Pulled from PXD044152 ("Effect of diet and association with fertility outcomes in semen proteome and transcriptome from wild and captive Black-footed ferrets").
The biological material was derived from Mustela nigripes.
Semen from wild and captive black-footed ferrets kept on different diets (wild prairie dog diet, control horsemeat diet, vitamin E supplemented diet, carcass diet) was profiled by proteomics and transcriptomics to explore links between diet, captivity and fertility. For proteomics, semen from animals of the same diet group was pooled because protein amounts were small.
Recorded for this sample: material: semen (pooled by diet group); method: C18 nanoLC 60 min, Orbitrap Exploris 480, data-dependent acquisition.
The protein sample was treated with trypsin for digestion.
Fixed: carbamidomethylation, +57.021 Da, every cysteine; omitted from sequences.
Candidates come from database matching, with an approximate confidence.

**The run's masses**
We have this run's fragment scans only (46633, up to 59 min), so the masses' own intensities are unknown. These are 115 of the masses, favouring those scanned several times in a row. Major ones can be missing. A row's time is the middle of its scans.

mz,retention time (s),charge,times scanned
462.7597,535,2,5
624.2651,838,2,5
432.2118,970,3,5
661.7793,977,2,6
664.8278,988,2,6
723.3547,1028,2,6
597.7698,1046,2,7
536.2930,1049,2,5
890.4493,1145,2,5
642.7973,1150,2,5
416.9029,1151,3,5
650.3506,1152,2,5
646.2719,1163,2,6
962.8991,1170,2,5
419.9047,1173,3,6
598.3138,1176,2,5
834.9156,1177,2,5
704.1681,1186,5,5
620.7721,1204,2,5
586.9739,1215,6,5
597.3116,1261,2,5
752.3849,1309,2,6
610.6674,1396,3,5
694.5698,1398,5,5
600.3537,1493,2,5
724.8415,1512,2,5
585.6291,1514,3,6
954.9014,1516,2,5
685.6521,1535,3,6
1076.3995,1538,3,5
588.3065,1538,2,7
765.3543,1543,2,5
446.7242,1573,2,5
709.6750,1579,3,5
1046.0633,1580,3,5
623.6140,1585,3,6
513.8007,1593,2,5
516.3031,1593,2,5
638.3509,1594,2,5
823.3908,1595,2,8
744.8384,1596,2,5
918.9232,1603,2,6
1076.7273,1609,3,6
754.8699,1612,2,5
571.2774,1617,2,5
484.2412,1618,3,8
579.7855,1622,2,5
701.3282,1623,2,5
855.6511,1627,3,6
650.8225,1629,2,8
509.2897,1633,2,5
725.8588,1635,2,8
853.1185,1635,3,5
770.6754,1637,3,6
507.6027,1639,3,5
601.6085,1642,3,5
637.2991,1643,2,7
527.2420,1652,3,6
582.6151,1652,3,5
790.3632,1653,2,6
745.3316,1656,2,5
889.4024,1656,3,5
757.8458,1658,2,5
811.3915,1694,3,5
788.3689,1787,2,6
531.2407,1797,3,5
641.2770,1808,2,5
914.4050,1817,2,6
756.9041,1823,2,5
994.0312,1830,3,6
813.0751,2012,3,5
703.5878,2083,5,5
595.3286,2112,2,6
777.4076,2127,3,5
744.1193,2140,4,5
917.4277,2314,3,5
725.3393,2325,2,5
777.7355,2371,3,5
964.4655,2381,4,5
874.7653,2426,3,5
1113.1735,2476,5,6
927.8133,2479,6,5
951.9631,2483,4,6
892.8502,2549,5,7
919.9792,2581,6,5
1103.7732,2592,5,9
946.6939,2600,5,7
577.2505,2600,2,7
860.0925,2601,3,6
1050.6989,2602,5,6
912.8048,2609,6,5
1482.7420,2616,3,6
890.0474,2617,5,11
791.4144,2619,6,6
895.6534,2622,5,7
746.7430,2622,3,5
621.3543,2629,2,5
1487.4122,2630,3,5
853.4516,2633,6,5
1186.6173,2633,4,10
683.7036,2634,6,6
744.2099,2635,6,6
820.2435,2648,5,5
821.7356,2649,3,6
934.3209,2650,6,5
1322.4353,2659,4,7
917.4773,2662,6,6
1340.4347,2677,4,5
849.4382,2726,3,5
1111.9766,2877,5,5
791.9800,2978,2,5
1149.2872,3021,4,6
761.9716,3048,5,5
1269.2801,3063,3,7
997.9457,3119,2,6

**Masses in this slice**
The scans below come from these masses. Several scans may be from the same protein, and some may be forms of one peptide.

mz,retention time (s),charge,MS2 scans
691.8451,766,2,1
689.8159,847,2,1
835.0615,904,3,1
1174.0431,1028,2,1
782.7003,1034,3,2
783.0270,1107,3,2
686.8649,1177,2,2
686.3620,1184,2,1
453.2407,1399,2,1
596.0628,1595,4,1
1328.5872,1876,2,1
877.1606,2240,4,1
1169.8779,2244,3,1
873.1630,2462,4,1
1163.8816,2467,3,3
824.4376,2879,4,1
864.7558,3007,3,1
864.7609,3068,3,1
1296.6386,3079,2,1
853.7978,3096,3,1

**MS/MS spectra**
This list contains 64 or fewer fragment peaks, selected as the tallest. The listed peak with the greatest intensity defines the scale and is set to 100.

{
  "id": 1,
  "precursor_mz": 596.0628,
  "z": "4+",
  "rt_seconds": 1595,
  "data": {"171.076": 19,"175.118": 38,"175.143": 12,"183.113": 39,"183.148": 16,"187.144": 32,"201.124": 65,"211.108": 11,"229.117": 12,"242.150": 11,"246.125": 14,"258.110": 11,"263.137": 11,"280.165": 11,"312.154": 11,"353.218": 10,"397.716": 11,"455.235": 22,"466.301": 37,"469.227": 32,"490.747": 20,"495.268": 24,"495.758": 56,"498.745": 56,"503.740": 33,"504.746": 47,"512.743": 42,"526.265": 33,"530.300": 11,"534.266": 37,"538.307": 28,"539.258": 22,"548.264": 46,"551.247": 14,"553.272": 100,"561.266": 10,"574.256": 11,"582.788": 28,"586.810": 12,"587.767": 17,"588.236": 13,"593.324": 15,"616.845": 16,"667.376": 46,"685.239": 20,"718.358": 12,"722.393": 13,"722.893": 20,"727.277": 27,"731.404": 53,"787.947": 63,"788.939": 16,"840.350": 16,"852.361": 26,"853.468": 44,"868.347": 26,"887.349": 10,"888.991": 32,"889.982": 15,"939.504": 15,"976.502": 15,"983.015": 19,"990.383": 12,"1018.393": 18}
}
Peak assignments: 175.12: y1+, 201.12: a2+, 211.11: b2-H2O+, 229.12: b2+, 312.15: b3-H2O+, 616.85: y10++, 667.38: y11++, 722.39: y12-H2O++, 722.89: y12-NH3++, 731.40: y12++, 787.95: y13++, 853.47: y14++, 888.99: y15++, 939.50: y16++, 983.02: y17++
Putative IDs:
1. EVTSSTAMIQTSKTEITELRR, probability 0.99
Protein: Keratin, type I cytoskeletal 13 (LOC101680039, A0A8U0V1K4, Mustela putorius) (or a close relative)

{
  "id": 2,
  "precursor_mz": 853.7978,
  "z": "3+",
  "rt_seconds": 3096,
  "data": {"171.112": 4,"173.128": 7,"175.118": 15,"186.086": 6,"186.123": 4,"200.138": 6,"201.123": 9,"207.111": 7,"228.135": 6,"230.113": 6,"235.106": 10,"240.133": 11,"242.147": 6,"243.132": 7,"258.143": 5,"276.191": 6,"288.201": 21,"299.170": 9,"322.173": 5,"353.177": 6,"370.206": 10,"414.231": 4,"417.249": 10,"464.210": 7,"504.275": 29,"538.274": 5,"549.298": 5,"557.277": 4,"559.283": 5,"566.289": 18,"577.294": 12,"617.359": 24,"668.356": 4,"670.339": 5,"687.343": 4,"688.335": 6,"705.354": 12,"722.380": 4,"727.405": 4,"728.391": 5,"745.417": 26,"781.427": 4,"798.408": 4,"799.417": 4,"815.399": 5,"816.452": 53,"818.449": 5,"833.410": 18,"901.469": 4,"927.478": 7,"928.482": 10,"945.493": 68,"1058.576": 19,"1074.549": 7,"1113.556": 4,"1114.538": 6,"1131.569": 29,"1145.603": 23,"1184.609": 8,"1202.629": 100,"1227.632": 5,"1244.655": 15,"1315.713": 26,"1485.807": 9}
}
Peak assignments: 171.11: GL internal, 173.13: SL-CO internal, 175.12: y1+, 186.09: QG internal, 201.12: SL internal, 207.11: a2+, 230.11: TQ internal, 235.11: b2+, 240.13: IGS-H2O internal, 242.15: QL internal, 243.13: LE internal, 258.14: IGS internal, 288.20: y2+, 299.17: IQG internal, 370.21: QLQ internal, 414.23: ATQL internal, 464.21: b4+, 504.28: y4+, 549.30: a5+, 559.28: b5-H2O+, 577.29: b5+, 617.36: y5+, 687.34: b6-H2O+, 705.35: b6+, 727.41: y6-H2O+, 728.39: y6-NH3+, 745.42: y6+, 815.40: b7-H2O+, 816.45: y7+, 833.41: b7+, 927.48: y8-H2O+, 928.48: b8-H2O+, 945.49: y8+, 1058.58: y9+, 1074.55: b9+, 1113.56: b10-H2O+, 1114.54: b10-NH3+, 1131.57: b10+, 1145.60: y10+, 1184.61: y11-H2O+, 1202.63: y11+, 1227.63: b11-NH3+, 1244.66: b11+, 1315.71: y12+, 1485.81: y14+
Putative IDs:
1. YATQLQQIQGLIGSLEAQLSELR, probability 0.99
Protein: Keratin, type I cytoskeletal 13 (LOC101680039, A0A8U0V1K4, Mustela putorius) (or a close relative)

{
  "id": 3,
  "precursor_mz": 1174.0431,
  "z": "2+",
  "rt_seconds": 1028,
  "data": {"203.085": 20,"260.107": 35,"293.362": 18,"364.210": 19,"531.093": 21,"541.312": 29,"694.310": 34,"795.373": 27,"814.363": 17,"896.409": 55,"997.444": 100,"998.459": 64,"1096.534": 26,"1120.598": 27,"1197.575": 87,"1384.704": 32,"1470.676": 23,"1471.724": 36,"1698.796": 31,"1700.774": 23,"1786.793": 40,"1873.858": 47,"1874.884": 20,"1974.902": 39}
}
Peak assignments: 203.09: b2+, 260.11: b3+, 694.31: y7+, 795.37: y8+, 896.41: y9+, 997.44: y10+, 1096.53: y11+, 1197.58: y12+, 1470.68: y15+, 1786.79: y19+, 1873.86: y20+, 1974.90: y21+
Putative IDs:
1. MAGLTSSGGN[+0.9840]SSVTVTTTSSNSSGR, probability 0.45
2. MAGLTSSGGNSSVTVTTTSSNSSGR with an M+1 precursor, probability 0.15
Deamidation and a 13C precursor both add about 1 Da.
Protein: Keratin, type I cytoskeletal 13 (LOC101680039, A0A8U0V1K4, Mustela putorius) (or a close relative), if the peptide is right

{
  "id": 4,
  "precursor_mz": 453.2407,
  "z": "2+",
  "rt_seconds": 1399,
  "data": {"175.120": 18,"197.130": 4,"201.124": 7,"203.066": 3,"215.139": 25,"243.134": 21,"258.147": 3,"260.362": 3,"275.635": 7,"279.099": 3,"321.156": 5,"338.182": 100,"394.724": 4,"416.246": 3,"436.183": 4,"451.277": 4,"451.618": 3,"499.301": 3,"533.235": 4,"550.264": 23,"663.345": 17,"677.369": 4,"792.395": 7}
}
Peak assignments: 175.12: y1+, 215.14: a2+, 243.13: b2+, 275.64: y4++, 279.10: DY internal, 321.16: y2-NH3+, 338.18: y2+, 436.18: y3-NH3+, 533.24: y4-NH3+, 550.26: y4+, 663.35: y5+, 792.40: y6+
Putative IDs:
1. LELPDYR, probability 0.95
Protein: NADH dehydrogenase [ubiquinone] 1 beta subcomplex subunit 3 (LOC101683892, A0A8U0MET2, Mustela putorius)

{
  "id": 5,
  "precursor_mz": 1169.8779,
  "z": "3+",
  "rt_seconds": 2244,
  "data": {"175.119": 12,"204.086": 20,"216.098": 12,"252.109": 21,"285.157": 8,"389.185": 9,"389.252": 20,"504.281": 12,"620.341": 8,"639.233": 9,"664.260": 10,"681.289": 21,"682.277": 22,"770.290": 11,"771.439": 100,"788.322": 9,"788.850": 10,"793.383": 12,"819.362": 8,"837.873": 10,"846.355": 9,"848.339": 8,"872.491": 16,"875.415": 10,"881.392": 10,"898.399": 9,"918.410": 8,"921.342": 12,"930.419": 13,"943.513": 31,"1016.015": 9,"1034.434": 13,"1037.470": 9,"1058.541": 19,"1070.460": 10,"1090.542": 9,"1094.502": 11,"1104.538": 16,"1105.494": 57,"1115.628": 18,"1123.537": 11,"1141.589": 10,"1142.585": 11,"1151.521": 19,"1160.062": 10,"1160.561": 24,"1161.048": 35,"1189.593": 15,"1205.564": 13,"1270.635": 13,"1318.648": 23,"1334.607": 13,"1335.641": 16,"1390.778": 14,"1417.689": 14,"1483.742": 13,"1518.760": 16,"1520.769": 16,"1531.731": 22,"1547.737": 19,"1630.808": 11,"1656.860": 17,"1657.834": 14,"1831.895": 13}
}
Peak assignments: 175.12: y1+, 252.11: b2+, 285.16: VGQ internal, 389.19: EMK internal, 389.25: y3+, 504.28: y4+, 639.23: b5+, 770.29: b6+, 771.44: y7+, 837.87: b14++, 872.49: y8+, 930.42: b16++, 943.51: y9+, 1058.54: y10+, 1141.59: y11-CH4SO+, 1142.59: y11-CH4SO+ 13C, 1205.56: y11+, 1270.64: y12-CH4SO+, 1334.61: y12+, 1483.74: y14-CH4SO+, 1547.74: y14+, 1831.90: y17+
Putative IDs:
1. NHEEEMKEFSSQVVGQVNVEM[+15.9949]DATPGIDLTR with an M+2 precursor, probability 0.55
2. NHEEEM[+15.9949]KEFSSQVVGQVNVEMDATPGIDLTR with an M+2 precursor, probability 0.30
3. NHEEEMKEFSSQVVGQVN[+0.9840]VEM[+15.9949]DATPGIDLTR with an M+1 precursor, probability 0.05
Protein: Keratin, type I cytoskeletal 13 (LOC101680039, A0A8U0V1K4, Mustela putorius) (or a close relative)

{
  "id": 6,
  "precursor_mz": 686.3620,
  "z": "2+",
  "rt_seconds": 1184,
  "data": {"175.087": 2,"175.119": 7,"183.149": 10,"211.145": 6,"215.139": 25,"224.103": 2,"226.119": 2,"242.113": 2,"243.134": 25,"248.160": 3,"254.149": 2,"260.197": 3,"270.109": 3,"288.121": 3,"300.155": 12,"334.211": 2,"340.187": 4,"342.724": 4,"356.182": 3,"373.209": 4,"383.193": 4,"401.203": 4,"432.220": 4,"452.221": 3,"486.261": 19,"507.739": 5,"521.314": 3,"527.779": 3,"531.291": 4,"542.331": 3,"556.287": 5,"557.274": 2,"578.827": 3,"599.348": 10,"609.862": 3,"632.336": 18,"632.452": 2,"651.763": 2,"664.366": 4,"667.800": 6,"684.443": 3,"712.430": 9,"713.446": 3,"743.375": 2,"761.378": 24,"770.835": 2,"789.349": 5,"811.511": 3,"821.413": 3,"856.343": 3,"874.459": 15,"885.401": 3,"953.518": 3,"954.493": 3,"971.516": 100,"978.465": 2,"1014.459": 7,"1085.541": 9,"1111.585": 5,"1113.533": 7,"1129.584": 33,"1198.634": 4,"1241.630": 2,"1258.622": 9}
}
Peak assignments: 175.12: y1+, 183.15: PL-CO internal, 211.15: PL internal, 215.14: a2+, 243.13: b2+, 270.11: EGT-H2O internal, 288.12: EGT internal, 300.16: b3+, 340.19: PLE internal, 373.21: a4+, 383.19: b4-H2O+, 401.20: b4+, 432.22: y3+, 486.26: y8++, 527.78: y9-H2O++, 531.29: y4+, 556.29: y10-H2O++, 632.34: y5+, 743.38: y6-H2O+, 761.38: y6+, 874.46: y7+, 954.49: y8-NH3+, 971.52: y8+, 1129.58: y10+, 1258.62: y11+
Putative IDs:
1. IEGTPLETVQER, probability 0.99
Protein: NADH dehydrogenase [ubiquinone] 1 beta subcomplex subunit 3 (LOC101683892, A0A8U0MET2, Mustela putorius)

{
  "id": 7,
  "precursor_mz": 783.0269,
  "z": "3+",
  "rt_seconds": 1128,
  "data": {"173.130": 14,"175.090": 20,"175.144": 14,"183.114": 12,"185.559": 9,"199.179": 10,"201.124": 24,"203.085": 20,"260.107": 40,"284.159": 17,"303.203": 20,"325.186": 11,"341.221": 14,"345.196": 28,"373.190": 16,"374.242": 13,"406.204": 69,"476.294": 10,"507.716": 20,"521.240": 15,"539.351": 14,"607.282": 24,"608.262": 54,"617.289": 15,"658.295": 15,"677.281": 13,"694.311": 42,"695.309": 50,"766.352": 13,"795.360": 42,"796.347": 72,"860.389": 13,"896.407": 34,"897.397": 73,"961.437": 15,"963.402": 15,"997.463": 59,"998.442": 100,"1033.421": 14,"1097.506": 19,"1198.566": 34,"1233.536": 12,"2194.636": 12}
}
Peak assignments: 173.13: VT-CO internal, 175.09: a2+, 183.11: VT-H2O internal, 201.12: VT internal, 203.09: b2+, 260.11: b3+, 345.20: a4+, 373.19: b4+, 406.20: y4+, 521.24: y5+, 608.26: y6+, 677.28: y7-H2O+, 695.31: y7+, 796.35: y8+, 897.40: y9+, 963.40: b11+, 998.44: y10+, 1033.42: b12-NH3+, 1097.51: y11+, 1198.57: y12+, 1233.54: b14-NH3+
Putative IDs:
1. MAGLTSSGGNSSVTVTTTSSN[+0.9840]SSGR, probability 0.98
Protein: Keratin, type I cytoskeletal 13 (LOC101680039, A0A8U0V1K4, Mustela putorius) (or a close relative)

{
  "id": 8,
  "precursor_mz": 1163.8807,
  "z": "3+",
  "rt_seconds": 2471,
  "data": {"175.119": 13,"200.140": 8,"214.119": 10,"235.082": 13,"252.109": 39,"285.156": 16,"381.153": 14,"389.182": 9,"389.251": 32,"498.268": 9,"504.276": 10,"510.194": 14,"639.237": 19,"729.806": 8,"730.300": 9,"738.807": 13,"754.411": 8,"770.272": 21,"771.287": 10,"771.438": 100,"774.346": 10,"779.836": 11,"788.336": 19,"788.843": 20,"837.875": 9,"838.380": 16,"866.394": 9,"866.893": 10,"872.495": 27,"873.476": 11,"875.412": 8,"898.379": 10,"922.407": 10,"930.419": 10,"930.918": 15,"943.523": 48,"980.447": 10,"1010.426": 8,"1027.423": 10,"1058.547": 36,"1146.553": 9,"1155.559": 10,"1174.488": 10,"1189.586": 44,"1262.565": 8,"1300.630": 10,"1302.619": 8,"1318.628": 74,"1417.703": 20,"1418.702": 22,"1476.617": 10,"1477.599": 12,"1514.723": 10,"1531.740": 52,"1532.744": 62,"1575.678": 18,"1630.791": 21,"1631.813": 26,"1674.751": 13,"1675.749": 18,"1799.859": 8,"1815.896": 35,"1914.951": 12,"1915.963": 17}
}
Peak assignments: 175.12: y1+, 214.12: VN internal, 235.08: b2-NH3+, 252.11: b2+, 285.16: VGQ internal, 381.15: b3+, 389.25: y3+, 504.28: y4+, 510.19: b4+, 639.24: b5+, 729.81: b12-H2O++, 730.30: b12-NH3++, 738.81: b12++, 754.41: y7-NH3+, 770.27: b6+, 771.44: y7+, 779.84: b13-NH3++, 788.34: b13++, 788.84: b13++ 13C, 837.88: b14++, 838.38: b14++ 13C, 866.39: b15++, 866.89: b15++ 13C, 872.50: y8+, 898.38: b7+, 930.42: b16++, 930.92: b16++ 13C, 943.52: y9+, 1027.42: b8+, 1058.55: y10+, 1174.49: b9+, 1189.59: y11+, 1300.63: y12-H2O+, 1318.63: y12+, 1417.70: y13+, 1418.70: y13+ 13C, 1476.62: b12+, 1514.72: y14-NH3+, 1531.74: y14+, 1532.74: y14+ 13C, 1575.68: b13+, 1630.79: y15+, 1674.75: b14+, 1675.75: b14+ 13C, 1815.90: y17+, 1914.95: y18+, 1915.96: y18+ 13C
Putative IDs:
1. NHEEEMKEFSSQVVGQVNVEMDATPGIDLTR, probability 0.99
Protein: Keratin, type I cytoskeletal 13 (LOC101680039, A0A8U0V1K4, Mustela putorius) (or a close relative)

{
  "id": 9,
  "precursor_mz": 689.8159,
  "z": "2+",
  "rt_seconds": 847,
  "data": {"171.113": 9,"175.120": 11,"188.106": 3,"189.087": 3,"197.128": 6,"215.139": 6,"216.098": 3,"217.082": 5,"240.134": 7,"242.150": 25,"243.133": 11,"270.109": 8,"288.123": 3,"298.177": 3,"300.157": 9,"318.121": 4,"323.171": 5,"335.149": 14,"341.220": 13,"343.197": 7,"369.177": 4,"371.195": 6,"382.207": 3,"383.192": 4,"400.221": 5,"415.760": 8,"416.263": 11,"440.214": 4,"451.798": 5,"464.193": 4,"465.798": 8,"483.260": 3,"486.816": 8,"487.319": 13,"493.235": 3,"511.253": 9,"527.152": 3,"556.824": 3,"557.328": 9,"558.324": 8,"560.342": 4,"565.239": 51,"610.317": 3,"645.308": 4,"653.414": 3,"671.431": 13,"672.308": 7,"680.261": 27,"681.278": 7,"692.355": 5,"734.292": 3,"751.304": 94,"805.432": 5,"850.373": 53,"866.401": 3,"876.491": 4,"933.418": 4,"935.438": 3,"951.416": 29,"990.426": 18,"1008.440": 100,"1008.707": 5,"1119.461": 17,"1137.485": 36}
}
Peak assignments: 171.11: GL internal, 175.12: y1+, 189.09: DT-CO internal, 215.14: LE-CO internal, 217.08: DT internal, 242.15: b3+, 243.13: LE internal, 300.16: GLE internal, 318.12: y2-NH3+, 335.15: y2+, 343.20: a4+, 371.20: b4+, 464.19: y3+, 511.25: b6-H2O+, 565.24: y4+, 610.32: b7-H2O+, 680.26: y5+, 751.30: y6+, 850.37: y7+, 933.42: y8-H2O+, 951.42: y8+, 990.43: y9-H2O+, 1008.44: y9+, 1119.46: y10-H2O+, 1137.49: y10+
Putative IDs:
1. AGLEGTVADTECR, probability 0.99
Protein: Keratin, type I cytoskeletal 13 (LOC101680039, A0A8U0V1K4, Mustela putorius) (or a close relative)

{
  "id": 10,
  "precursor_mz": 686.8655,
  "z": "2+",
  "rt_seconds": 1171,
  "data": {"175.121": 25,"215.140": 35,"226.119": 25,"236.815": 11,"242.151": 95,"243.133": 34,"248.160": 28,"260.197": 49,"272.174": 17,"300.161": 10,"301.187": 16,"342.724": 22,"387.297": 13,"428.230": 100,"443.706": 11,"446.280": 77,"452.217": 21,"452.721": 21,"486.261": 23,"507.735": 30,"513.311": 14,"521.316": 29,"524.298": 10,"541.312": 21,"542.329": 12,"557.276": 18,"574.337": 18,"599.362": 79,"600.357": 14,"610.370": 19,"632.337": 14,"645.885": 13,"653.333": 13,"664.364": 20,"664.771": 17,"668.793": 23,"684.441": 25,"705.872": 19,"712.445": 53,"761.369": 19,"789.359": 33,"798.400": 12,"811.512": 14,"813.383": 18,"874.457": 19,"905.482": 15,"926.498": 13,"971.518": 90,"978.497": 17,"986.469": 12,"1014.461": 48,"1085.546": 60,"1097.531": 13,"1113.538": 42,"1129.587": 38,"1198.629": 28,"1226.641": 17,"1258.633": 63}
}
Peak assignments: 175.12: y1+, 215.14: a2+, 243.13: b2+, 300.16: b3+, 486.26: y8++, 632.34: y5+, 761.37: y6+, 874.46: y7+, 971.52: y8+, 1129.59: y10+, 1258.63: y11+
Putative IDs:
1. IEGTPLETVQER with an M+1 precursor, probability 0.90
Protein: NADH dehydrogenase [ubiquinone] 1 beta subcomplex subunit 3 (LOC101683892, A0A8U0MET2, Mustela putorius)

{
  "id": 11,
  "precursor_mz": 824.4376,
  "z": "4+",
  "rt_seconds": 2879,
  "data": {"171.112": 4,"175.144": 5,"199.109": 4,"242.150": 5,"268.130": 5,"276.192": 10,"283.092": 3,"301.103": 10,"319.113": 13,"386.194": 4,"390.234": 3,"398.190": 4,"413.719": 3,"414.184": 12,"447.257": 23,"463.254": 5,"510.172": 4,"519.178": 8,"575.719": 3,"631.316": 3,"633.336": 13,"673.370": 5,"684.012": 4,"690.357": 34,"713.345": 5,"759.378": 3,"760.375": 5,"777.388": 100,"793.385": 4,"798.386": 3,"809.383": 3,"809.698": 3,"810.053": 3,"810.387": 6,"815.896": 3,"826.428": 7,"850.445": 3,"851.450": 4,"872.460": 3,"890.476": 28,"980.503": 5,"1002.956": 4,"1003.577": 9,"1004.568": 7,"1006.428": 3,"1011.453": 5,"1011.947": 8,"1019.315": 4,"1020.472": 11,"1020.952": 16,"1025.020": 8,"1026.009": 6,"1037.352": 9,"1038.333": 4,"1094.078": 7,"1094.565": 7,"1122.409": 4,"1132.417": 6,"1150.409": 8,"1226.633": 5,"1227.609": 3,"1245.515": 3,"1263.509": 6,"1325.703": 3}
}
Peak assignments: none made
Putative IDs: no confident match

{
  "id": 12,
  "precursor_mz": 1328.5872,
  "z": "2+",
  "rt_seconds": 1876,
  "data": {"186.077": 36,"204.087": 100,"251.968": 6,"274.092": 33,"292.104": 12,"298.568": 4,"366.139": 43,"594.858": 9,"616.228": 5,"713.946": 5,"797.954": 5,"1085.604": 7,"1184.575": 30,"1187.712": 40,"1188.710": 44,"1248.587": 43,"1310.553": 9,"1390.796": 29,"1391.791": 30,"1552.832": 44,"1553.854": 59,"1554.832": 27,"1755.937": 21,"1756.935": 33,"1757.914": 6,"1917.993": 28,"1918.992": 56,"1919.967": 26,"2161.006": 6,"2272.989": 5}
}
Peak assignments: none made
Putative IDs: not identified

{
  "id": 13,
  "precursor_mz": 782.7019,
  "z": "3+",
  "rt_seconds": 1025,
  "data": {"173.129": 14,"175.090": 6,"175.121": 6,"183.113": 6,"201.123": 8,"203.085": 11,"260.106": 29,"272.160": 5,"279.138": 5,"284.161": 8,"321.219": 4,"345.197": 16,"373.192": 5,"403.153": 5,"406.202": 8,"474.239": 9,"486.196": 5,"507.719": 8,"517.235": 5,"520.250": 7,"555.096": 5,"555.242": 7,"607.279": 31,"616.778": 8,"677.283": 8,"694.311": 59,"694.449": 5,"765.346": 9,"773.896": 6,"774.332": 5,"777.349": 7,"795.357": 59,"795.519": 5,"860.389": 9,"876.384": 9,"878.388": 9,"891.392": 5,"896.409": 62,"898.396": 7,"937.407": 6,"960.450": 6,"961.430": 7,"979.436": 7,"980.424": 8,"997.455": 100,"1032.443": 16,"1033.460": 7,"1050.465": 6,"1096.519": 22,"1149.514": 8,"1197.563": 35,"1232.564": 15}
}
Relative to scan 7, the neutral mass is about 0.97 Da lighter. Shared peaks include that scan's b2+, b3+, b4+ and y4+. Shifted by that mass: scan 7's y6+ to 607.28, y8+ to 795.36, y9+ to 896.41, y10+ to 997.46, y11+ to 1096.52.
Peak assignments: 173.13: VT-CO internal, 175.09: a2+, 175.12: y1+, 183.11: VT-H2O internal, 201.12: VT internal, 203.09: b2+, 260.11: b3+, 272.16: GLT internal, 345.20: a4+, 373.19: b4+, 406.20: y4+, 474.24: b5+, 520.25: y5+, 607.28: y6+, 677.28: y7-NH3+, 694.31: y7+, 777.35: y8-H2O+, 795.36: y8+, 876.38: b10+, 878.39: y9-H2O+, 896.41: y9+, 979.44: y10-H2O+, 980.42: y10-NH3+, 997.46: y10+, 1032.44: b12-H2O+, 1050.47: b12+, 1096.52: y11+, 1149.51: b13+, 1197.56: y12+, 1232.56: b14-H2O+
Putative IDs:
1. MAGLTSSGGNSSVTVTTTSSNSSGR, probability 0.99
Protein: Keratin, type I cytoskeletal 13 (LOC101680039, A0A8U0V1K4, Mustela putorius) (or a close relative)

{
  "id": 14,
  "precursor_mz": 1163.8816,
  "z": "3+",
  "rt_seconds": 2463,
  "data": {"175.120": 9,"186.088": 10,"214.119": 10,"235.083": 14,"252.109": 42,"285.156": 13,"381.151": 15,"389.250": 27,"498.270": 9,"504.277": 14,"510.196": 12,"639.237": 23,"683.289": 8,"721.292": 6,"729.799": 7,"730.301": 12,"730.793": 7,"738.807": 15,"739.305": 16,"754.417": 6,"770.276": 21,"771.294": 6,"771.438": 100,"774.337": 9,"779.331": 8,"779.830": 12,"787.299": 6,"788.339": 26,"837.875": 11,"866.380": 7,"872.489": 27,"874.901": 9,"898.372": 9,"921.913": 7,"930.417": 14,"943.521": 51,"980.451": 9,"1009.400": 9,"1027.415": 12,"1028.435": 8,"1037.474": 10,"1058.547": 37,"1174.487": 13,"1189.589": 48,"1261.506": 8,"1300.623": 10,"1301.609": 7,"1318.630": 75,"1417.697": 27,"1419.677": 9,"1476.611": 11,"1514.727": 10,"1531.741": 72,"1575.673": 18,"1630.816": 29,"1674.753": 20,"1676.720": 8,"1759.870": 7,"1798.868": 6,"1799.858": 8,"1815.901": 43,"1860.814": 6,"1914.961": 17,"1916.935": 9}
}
The same precursor as scan 8 and at about the same time. Shared peaks include that scan's y10+, y11+, y12+, y13+, y14+, y15+, y17+ and y18+.
Peak assignments: 175.12: y1+, 186.09: GQ internal, 214.12: VN internal, 235.08: b2-NH3+, 252.11: b2+, 285.16: VGQ internal, 381.15: b3+, 389.25: y3+, 504.28: y4+, 510.20: b4+, 639.24: b5+, 729.80: b12-H2O++, 730.30: b12-NH3++, 738.81: b12++, 739.31: b12++ 13C, 754.42: y7-NH3+, 770.28: b6+, 771.44: y7+, 779.33: b13-H2O++, 779.83: b13-NH3++, 788.34: b13++, 837.88: b14++, 866.38: b15++, 872.49: y8+, 898.37: b7+, 921.91: b16-NH3++, 930.42: b16++, 943.52: y9+, 1009.40: b8-H2O+, 1027.42: b8+, 1058.55: y10+, 1174.49: b9+, 1189.59: y11+, 1261.51: b10+, 1300.62: y12-H2O+, 1301.61: y12-NH3+, 1318.63: y12+, 1417.70: y13+, 1476.61: b12+, 1514.73: y14-NH3+, 1531.74: y14+, 1575.67: b13+, 1630.82: y15+, 1674.75: b14+, 1798.87: y17-NH3+, 1799.86: y17-NH3+ 13C, 1815.90: y17+, 1914.96: y18+
Putative IDs:
1. NHEEEMKEFSSQVVGQVNVEMDATPGIDLTR, probability 0.99
Protein: Keratin, type I cytoskeletal 13 (LOC101680039, A0A8U0V1K4, Mustela putorius) (or a close relative)

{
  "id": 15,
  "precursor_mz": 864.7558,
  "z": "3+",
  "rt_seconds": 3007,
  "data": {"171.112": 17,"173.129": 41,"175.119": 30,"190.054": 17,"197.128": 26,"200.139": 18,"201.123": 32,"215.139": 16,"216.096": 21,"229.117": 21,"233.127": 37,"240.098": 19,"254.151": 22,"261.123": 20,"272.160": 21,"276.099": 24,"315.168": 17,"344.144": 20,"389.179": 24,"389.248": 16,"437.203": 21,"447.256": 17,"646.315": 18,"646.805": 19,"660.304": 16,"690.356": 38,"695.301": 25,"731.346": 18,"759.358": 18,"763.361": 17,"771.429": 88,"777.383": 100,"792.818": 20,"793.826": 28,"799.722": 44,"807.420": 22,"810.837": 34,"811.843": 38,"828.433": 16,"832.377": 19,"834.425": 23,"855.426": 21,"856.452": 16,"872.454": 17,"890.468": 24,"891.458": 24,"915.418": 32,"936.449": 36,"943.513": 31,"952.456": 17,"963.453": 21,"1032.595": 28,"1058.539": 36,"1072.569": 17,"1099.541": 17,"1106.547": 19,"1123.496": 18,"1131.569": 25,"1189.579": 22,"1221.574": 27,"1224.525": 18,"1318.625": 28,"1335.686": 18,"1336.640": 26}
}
Against scan 8, this peptide measures about 897.37 Da lighter. Shared peaks include scan 8's y1+, y3+, y7+, y9+, y10+, y11+ and y12+.
Peak assignments: 175.12: y1+, 389.25: y3+, 759.36: b7-H2O+, 771.43: y7+, 943.51: y9+, 1058.54: y10+, 1106.55: y21-NH3++, 1189.58: y11+, 1318.63: y12+
Putative IDs:
1. EFSSQVVGQVNVEMDATPGIDLTR, probability 0.90
Protein: Keratin, type I cytoskeletal 13 (LOC101680039, A0A8U0V1K4, Mustela putorius) (or a close relative)

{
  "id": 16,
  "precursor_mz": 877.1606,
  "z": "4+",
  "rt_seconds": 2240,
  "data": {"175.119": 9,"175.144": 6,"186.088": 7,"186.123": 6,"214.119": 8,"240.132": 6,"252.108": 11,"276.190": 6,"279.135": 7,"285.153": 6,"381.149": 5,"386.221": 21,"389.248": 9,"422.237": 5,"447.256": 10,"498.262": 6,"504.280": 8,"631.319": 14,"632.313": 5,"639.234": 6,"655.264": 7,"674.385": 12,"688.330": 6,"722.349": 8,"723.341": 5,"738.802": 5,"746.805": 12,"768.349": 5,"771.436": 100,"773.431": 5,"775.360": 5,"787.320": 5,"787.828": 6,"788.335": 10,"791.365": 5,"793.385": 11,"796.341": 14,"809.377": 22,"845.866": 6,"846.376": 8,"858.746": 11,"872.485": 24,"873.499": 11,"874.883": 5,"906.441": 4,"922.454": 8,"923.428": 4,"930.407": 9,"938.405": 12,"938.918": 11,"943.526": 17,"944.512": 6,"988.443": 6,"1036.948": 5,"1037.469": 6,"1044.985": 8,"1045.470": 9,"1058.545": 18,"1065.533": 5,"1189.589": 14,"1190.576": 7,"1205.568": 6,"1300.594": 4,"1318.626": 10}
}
Relative to scan 14, the neutral mass is about 15.99 Da heavier. The peaks in common include that scan's y3+, y4+, y7+, y8+, y9+, y10+, y11+ and y12+. Shifted by that mass, divided by the ion's charge: scan 14's b12++ to 746.81, b13++ to 796.34, b14++ to 845.87, b16++ to 938.41.
Peak assignments: 175.12: y1+, 186.09: GQ internal, 186.12: y3-H2O++, 214.12: VN internal, 252.11: b2+, 381.15: b3+, 386.22: y7++, 389.25: y3+, 504.28: y4+, 639.23: b5+, 674.39: y6+, 746.81: b12++, 771.44: y7+, 787.32: b13-H2O++, 787.83: b13-NH3++, 788.34: b13-NH3++ 13C, 796.34: b13++, 845.87: b14++, 872.49: y8+, 938.41: b16++, 943.53: y9+, 1044.99: b18++, 1058.55: y10+, 1189.59: y11+, 1318.63: y12+
Putative IDs:
1. NHEEEM[+15.9949]KEFSSQVVGQVNVEMDATPGIDLTR, probability 0.99
Protein: Keratin, type I cytoskeletal 13 (LOC101680039, A0A8U0V1K4, Mustela putorius) (or a close relative)

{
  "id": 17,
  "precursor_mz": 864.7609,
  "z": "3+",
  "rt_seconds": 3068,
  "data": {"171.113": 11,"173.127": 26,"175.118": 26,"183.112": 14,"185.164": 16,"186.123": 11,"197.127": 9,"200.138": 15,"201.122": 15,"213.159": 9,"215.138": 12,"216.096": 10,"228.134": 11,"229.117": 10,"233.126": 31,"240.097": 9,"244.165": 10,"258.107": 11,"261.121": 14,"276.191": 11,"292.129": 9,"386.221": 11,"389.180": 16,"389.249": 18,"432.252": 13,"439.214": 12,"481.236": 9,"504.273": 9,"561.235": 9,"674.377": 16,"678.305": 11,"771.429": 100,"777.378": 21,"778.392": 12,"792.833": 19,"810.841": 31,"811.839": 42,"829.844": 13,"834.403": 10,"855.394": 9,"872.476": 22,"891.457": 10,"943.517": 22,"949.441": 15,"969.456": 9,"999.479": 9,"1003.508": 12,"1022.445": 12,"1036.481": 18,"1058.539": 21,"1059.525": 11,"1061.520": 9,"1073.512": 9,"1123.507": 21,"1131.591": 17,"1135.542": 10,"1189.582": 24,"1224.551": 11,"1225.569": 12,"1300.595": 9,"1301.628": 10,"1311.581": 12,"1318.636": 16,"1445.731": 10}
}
Same precursor as scan 15. The peaks in common include scan 15's y1+, y3+, y7+, y9+, y10+, y11+ and y12+.
Peak assignments: 175.12: y1+, 186.12: y3-H2O++, 386.22: y7++, 389.25: y3+, 504.27: y4+, 561.24: b5-H2O+, 674.38: y6+, 678.31: b6+, 771.43: y7+, 777.38: b7+, 834.40: b8+, 872.48: y8+, 943.52: y9+, 1058.54: y10+, 1061.52: b10+, 1189.58: y11+, 1300.60: y12-H2O+, 1318.64: y12+
Putative IDs:
1. EFSSQVVGQVNVEMDATPGIDLTR, probability 0.99
Protein: Keratin, type I cytoskeletal 13 (LOC101680039, A0A8U0V1K4, Mustela putorius) (or a close relative)

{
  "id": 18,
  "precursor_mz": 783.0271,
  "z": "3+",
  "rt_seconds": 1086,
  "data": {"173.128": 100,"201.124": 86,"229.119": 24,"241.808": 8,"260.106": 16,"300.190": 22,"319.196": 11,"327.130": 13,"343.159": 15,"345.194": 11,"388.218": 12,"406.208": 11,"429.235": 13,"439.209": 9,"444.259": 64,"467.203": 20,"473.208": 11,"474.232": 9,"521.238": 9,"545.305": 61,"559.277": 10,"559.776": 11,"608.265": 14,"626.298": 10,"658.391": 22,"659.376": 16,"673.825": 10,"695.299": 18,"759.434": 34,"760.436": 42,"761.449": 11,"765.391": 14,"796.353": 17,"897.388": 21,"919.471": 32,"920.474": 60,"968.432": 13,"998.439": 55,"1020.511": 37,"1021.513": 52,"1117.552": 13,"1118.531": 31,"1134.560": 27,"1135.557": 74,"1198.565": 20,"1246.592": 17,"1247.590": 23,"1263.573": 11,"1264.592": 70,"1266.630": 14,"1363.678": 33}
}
The same precursor as scan 7. The peaks in common include that scan's y4+, y5+, y6+, y7+, y8+, y9+, y10+ and y12+.
Peak assignments: 260.11: b3+, 406.21: y4+, 474.23: b5+, 521.24: y5+, 608.27: y6+, 695.30: y7+, 796.35: y8+, 897.39: y9+, 998.44: y10+, 1198.57: y12+
Putative IDs:
1. MAGLTSSGGNSSVTVTTTSSN[+0.9840]SSGR, probability 0.90
Protein: Keratin, type I cytoskeletal 13 (LOC101680039, A0A8U0V1K4, Mustela putorius) (or a close relative)

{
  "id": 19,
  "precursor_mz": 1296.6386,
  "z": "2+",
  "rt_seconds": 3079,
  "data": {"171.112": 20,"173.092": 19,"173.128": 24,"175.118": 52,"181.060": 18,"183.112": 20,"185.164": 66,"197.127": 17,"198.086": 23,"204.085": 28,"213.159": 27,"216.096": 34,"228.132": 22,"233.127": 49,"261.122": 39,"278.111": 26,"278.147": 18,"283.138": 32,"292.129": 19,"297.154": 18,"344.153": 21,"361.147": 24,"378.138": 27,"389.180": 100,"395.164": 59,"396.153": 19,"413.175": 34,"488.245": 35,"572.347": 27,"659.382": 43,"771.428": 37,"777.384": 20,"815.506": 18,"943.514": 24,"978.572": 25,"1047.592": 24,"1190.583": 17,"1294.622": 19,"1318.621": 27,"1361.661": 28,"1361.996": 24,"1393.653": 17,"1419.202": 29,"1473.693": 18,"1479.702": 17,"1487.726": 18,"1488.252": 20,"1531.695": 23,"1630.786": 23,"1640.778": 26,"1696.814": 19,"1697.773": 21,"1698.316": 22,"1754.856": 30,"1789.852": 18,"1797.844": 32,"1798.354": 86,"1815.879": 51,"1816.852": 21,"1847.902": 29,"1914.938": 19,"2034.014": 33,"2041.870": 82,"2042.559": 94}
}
Same neutral mass as scan 17, at another charge and at about the same time. Recurring here: scan 17's y1+, y7+, y9+ and y12+.
Peak assignments: 175.12: y1+, 771.43: y7+, 943.51: y9+, 1318.62: y12+, 1630.79: y15+, 1797.84: y17-H2O+, 1815.88: y17+, 1914.94: y18+
Putative IDs:
1. EFSSQVVGQVNVEMDATPGIDLTR, probability 0.90
Protein: Keratin, type I cytoskeletal 13 (LOC101680039, A0A8U0V1K4, Mustela putorius) (or a close relative)

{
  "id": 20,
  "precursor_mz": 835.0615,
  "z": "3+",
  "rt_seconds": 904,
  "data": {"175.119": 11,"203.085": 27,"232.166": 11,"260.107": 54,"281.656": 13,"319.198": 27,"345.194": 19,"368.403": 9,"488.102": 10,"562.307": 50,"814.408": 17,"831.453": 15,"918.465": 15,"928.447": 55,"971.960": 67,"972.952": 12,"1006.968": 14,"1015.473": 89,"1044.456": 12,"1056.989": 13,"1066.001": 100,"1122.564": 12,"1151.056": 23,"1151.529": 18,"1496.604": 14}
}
Relative to scan 7, this peptide measures about 156.10 Da heavier. Recurring here: that scan's b2+ and b3+. Moved by the same mass: that scan's y4+ to 562.31 (y5+ here).
Peak assignments: 175.12: y1+, 203.09: b2+, 260.11: b3+, 281.66: y5++, 562.31: y5+, 814.41: y16++, 928.45: y19++, 971.96: y20++, 1006.97: y21-NH3++, 1015.47: y21++, 1056.99: y22-H2O++, 1066.00: y22++, 1151.06: y24++
Putative IDs:
1. MAGLTSSGGNSSVTVTTTSSN[+0.9840]SSGRR, probability 0.85
Protein: Keratin, type I cytoskeletal 13 (LOC101680039, A0A8U0V1K4, Mustela putorius) (or a close relative)

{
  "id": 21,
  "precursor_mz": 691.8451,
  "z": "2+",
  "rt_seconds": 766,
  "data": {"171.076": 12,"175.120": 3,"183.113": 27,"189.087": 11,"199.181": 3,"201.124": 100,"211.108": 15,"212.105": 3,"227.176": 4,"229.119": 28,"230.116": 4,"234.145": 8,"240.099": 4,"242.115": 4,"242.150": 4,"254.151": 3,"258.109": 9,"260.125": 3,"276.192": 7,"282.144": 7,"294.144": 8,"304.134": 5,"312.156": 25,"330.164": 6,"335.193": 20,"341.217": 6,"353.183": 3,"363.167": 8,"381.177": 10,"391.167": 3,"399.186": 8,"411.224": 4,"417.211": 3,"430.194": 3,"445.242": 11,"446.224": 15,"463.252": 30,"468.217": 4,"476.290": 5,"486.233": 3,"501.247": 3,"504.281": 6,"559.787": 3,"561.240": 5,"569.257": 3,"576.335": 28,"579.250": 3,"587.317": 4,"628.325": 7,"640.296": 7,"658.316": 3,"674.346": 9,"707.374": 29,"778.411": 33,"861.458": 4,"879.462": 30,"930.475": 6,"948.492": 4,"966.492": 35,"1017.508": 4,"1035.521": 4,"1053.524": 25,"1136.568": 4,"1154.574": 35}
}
Peak assignments: 171.08: TS-H2O internal, 189.09: TS internal, 201.12: a2+, 211.11: b2-H2O+, 212.11: QT-H2O internal, 229.12: b2+, 230.12: QT internal, 234.15: y2+, 242.12: STA-H2O internal, 242.15: IQ internal, 260.13: STA internal, 304.13: TAM internal, 312.16: b3-H2O+, 330.16: b3+, 335.19: y3+, 391.17: STAM internal, 399.19: b4-H2O+, 445.24: y4-H2O+, 446.22: y4-NH3+, 463.25: y4+, 576.34: y5+, 707.37: y6+, 778.41: y7+, 861.46: y8-H2O+, 879.46: y8+, 966.49: y9+, 1035.52: y10-H2O+, 1053.52: y10+, 1136.57: y11-H2O+, 1154.57: y11+
Putative IDs:
1. EVTSSTAMIQTSK, probability 0.99
Protein: Keratin, type I cytoskeletal 13 (LOC101680039, A0A8U0V1K4, Mustela putorius) (or a close relative)

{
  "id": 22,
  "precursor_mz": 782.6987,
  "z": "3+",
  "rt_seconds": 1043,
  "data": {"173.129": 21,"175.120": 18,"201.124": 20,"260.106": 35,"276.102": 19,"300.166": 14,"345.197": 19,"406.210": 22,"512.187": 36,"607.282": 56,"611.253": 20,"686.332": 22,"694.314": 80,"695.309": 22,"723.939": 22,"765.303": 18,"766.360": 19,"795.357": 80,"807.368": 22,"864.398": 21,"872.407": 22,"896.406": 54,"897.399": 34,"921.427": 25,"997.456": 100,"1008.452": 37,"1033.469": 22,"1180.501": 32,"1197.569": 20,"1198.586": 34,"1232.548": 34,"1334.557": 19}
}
The same precursor as scan 13 and at about the same time. Shared peaks include scan 13's y1+, y4+, y6+, y7+, y8+, y9+, y10+ and y12+.
Peak assignments: 173.13: VT-CO internal, 175.12: y1+, 201.12: VT internal, 260.11: b3+, 406.21: y4+, 607.28: y6+, 694.31: y7+, 795.36: y8+, 896.41: y9+, 997.46: y10+, 1197.57: y12+, 1232.55: b14-H2O+
Putative IDs:
1. MAGLTSSGGNSSVTVTTTSSNSSGR, probability 0.90
Protein: Keratin, type I cytoskeletal 13 (LOC101680039, A0A8U0V1K4, Mustela putorius) (or a close relative)

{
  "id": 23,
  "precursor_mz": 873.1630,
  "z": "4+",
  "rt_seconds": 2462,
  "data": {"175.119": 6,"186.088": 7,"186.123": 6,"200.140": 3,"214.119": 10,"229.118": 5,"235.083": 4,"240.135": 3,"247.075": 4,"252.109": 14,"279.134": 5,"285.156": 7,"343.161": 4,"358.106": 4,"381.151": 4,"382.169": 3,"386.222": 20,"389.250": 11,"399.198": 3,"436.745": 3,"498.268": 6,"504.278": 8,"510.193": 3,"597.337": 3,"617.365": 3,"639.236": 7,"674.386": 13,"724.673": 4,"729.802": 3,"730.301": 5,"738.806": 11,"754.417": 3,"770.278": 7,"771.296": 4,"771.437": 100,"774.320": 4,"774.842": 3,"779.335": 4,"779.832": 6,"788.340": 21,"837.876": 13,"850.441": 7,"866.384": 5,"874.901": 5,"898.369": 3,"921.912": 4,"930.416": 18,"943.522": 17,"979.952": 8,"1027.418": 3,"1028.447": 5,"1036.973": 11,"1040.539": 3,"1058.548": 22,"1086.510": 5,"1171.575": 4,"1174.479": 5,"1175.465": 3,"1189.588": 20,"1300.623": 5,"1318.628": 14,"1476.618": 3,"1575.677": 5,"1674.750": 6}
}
The same neutral mass as scan 14, at another charge and at about the same time. Shared peaks include that scan's y1+, y3+, y4+, y7+, y9+, y10+, y11+ and y12+.
Peak assignments: 175.12: y1+, 186.09: GQ internal, 186.12: y3-H2O++, 214.12: VN internal, 229.12: VE internal, 235.08: b2-NH3+, 247.08: MD internal, 252.11: b2+, 285.16: VGQ internal, 343.16: NVE internal, 381.15: b3+, 386.22: y7++, 389.25: y3+, 399.20: GQVN internal, 436.75: y8++, 504.28: y4+, 510.19: b4+, 617.37: y5+, 639.24: b5+, 674.39: y6+, 724.67: b19+++, 729.80: b12-H2O++, 730.30: b12-NH3++, 738.81: b12++, 754.42: y7-NH3+, 770.28: b6+, 771.44: y7+, 779.34: b13-H2O++, 779.83: b13-NH3++, 788.34: b13++, 837.88: b14++, 866.38: b15++, 898.37: b7+, 921.91: b16-NH3++, 930.42: b16++, 943.52: y9+, 979.95: b17++, 1027.42: b8+, 1028.45: b18-NH3++, 1036.97: b18++, 1040.54: y10-H2O+, 1058.55: y10+, 1086.51: b19++, 1171.58: y11-H2O+, 1174.48: b9+, 1189.59: y11+, 1300.62: y12-H2O+, 1318.63: y12+, 1476.62: b12+, 1575.68: b13+, 1674.75: b14+
Putative IDs:
1. NHEEEMKEFSSQVVGQVNVEMDATPGIDLTR, probability 0.99
Protein: Keratin, type I cytoskeletal 13 (LOC101680039, A0A8U0V1K4, Mustela putorius) (or a close relative)

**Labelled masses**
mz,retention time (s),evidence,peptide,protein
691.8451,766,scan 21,EVTSSTAMIQTSK,"Keratin, type I cytoskeletal 13 (A0A8U0V1K4) (or a close relative)"
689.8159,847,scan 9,AGLEGTVADTECR,"Keratin, type I cytoskeletal 13 (A0A8U0V1K4) (or a close relative)"
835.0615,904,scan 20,MAGLTSSGGNSSVTVTTTSSN[+0.9840]SSGRR,"Keratin, type I cytoskeletal 13 (A0A8U0V1K4) (or a close relative)"
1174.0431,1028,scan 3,MAGLTSSGGN[+0.9840]SSVTVTTTSSNSSGR (only a guess),"Keratin, type I cytoskeletal 13 (A0A8U0V1K4) (or a close relative), if the peptide is right"
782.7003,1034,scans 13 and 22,MAGLTSSGGNSSVTVTTTSSNSSGR,"Keratin, type I cytoskeletal 13 (A0A8U0V1K4) (or a close relative)"
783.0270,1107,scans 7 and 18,MAGLTSSGGNSSVTVTTTSSN[+0.9840]SSGR,"Keratin, type I cytoskeletal 13 (A0A8U0V1K4) (or a close relative)"
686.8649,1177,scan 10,IEGTPLETVQER with an M+1 precursor,NADH dehydrogenase [ubiquinone] 1 beta subcomplex subunit 3 (A0A8U0MET2)
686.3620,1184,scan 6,IEGTPLETVQER,NADH dehydrogenase [ubiquinone] 1 beta subcomplex subunit 3 (A0A8U0MET2)
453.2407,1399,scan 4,LELPDYR,NADH dehydrogenase [ubiquinone] 1 beta subcomplex subunit 3 (A0A8U0MET2)
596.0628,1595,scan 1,EVTSSTAMIQTSKTEITELRR,"Keratin, type I cytoskeletal 13 (A0A8U0V1K4) (or a close relative)"
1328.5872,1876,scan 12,no label,-
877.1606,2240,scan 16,NHEEEM[+15.9949]KEFSSQVVGQVNVEMDATPGIDLTR,"Keratin, type I cytoskeletal 13 (A0A8U0V1K4) (or a close relative)"
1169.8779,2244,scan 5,NHEEEMKEFSSQVVGQVNVEM[+15.9949]DATPGIDLTR with an M+2 precursor (modification uncertain),"Keratin, type I cytoskeletal 13 (A0A8U0V1K4) (or a close relative)"
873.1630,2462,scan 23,NHEEEMKEFSSQVVGQVNVEMDATPGIDLTR,"Keratin, type I cytoskeletal 13 (A0A8U0V1K4) (or a close relative)"
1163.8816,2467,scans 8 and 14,NHEEEMKEFSSQVVGQVNVEMDATPGIDLTR,"Keratin, type I cytoskeletal 13 (A0A8U0V1K4) (or a close relative)"
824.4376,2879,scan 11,no label,-
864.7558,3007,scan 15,EFSSQVVGQVNVEMDATPGIDLTR,"Keratin, type I cytoskeletal 13 (A0A8U0V1K4) (or a close relative)"
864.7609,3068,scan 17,EFSSQVVGQVNVEMDATPGIDLTR,"Keratin, type I cytoskeletal 13 (A0A8U0V1K4) (or a close relative)"
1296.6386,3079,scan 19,EFSSQVVGQVNVEMDATPGIDLTR,"Keratin, type I cytoskeletal 13 (A0A8U0V1K4) (or a close relative)"
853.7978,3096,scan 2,YATQLQQIQGLIGSLEAQLSELR,"Keratin, type I cytoskeletal 13 (A0A8U0V1K4) (or a close relative)"

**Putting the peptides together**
- Scans 1, 2, 5, 7, 8, 9, 13, 14, 15, 16, 17, 18, 19, 20, 21, 22 and 23: 8 peptides of Keratin, type I cytoskeletal 13 (LOC101680039, A0A8U0V1K4, Mustela putorius). These scans cover residues 242-272, 306-326, 343-378 and 416-441 of its 448 residues. Scan 3 may belong here too.
- Scans 4, 6 and 10: 2 peptides of NADH dehydrogenase [ubiquinone] 1 beta subcomplex subunit 3 (LOC101683892, A0A8U0MET2, Mustela putorius). These scans cover residues 14-20 and 24-35 of its 98 residues.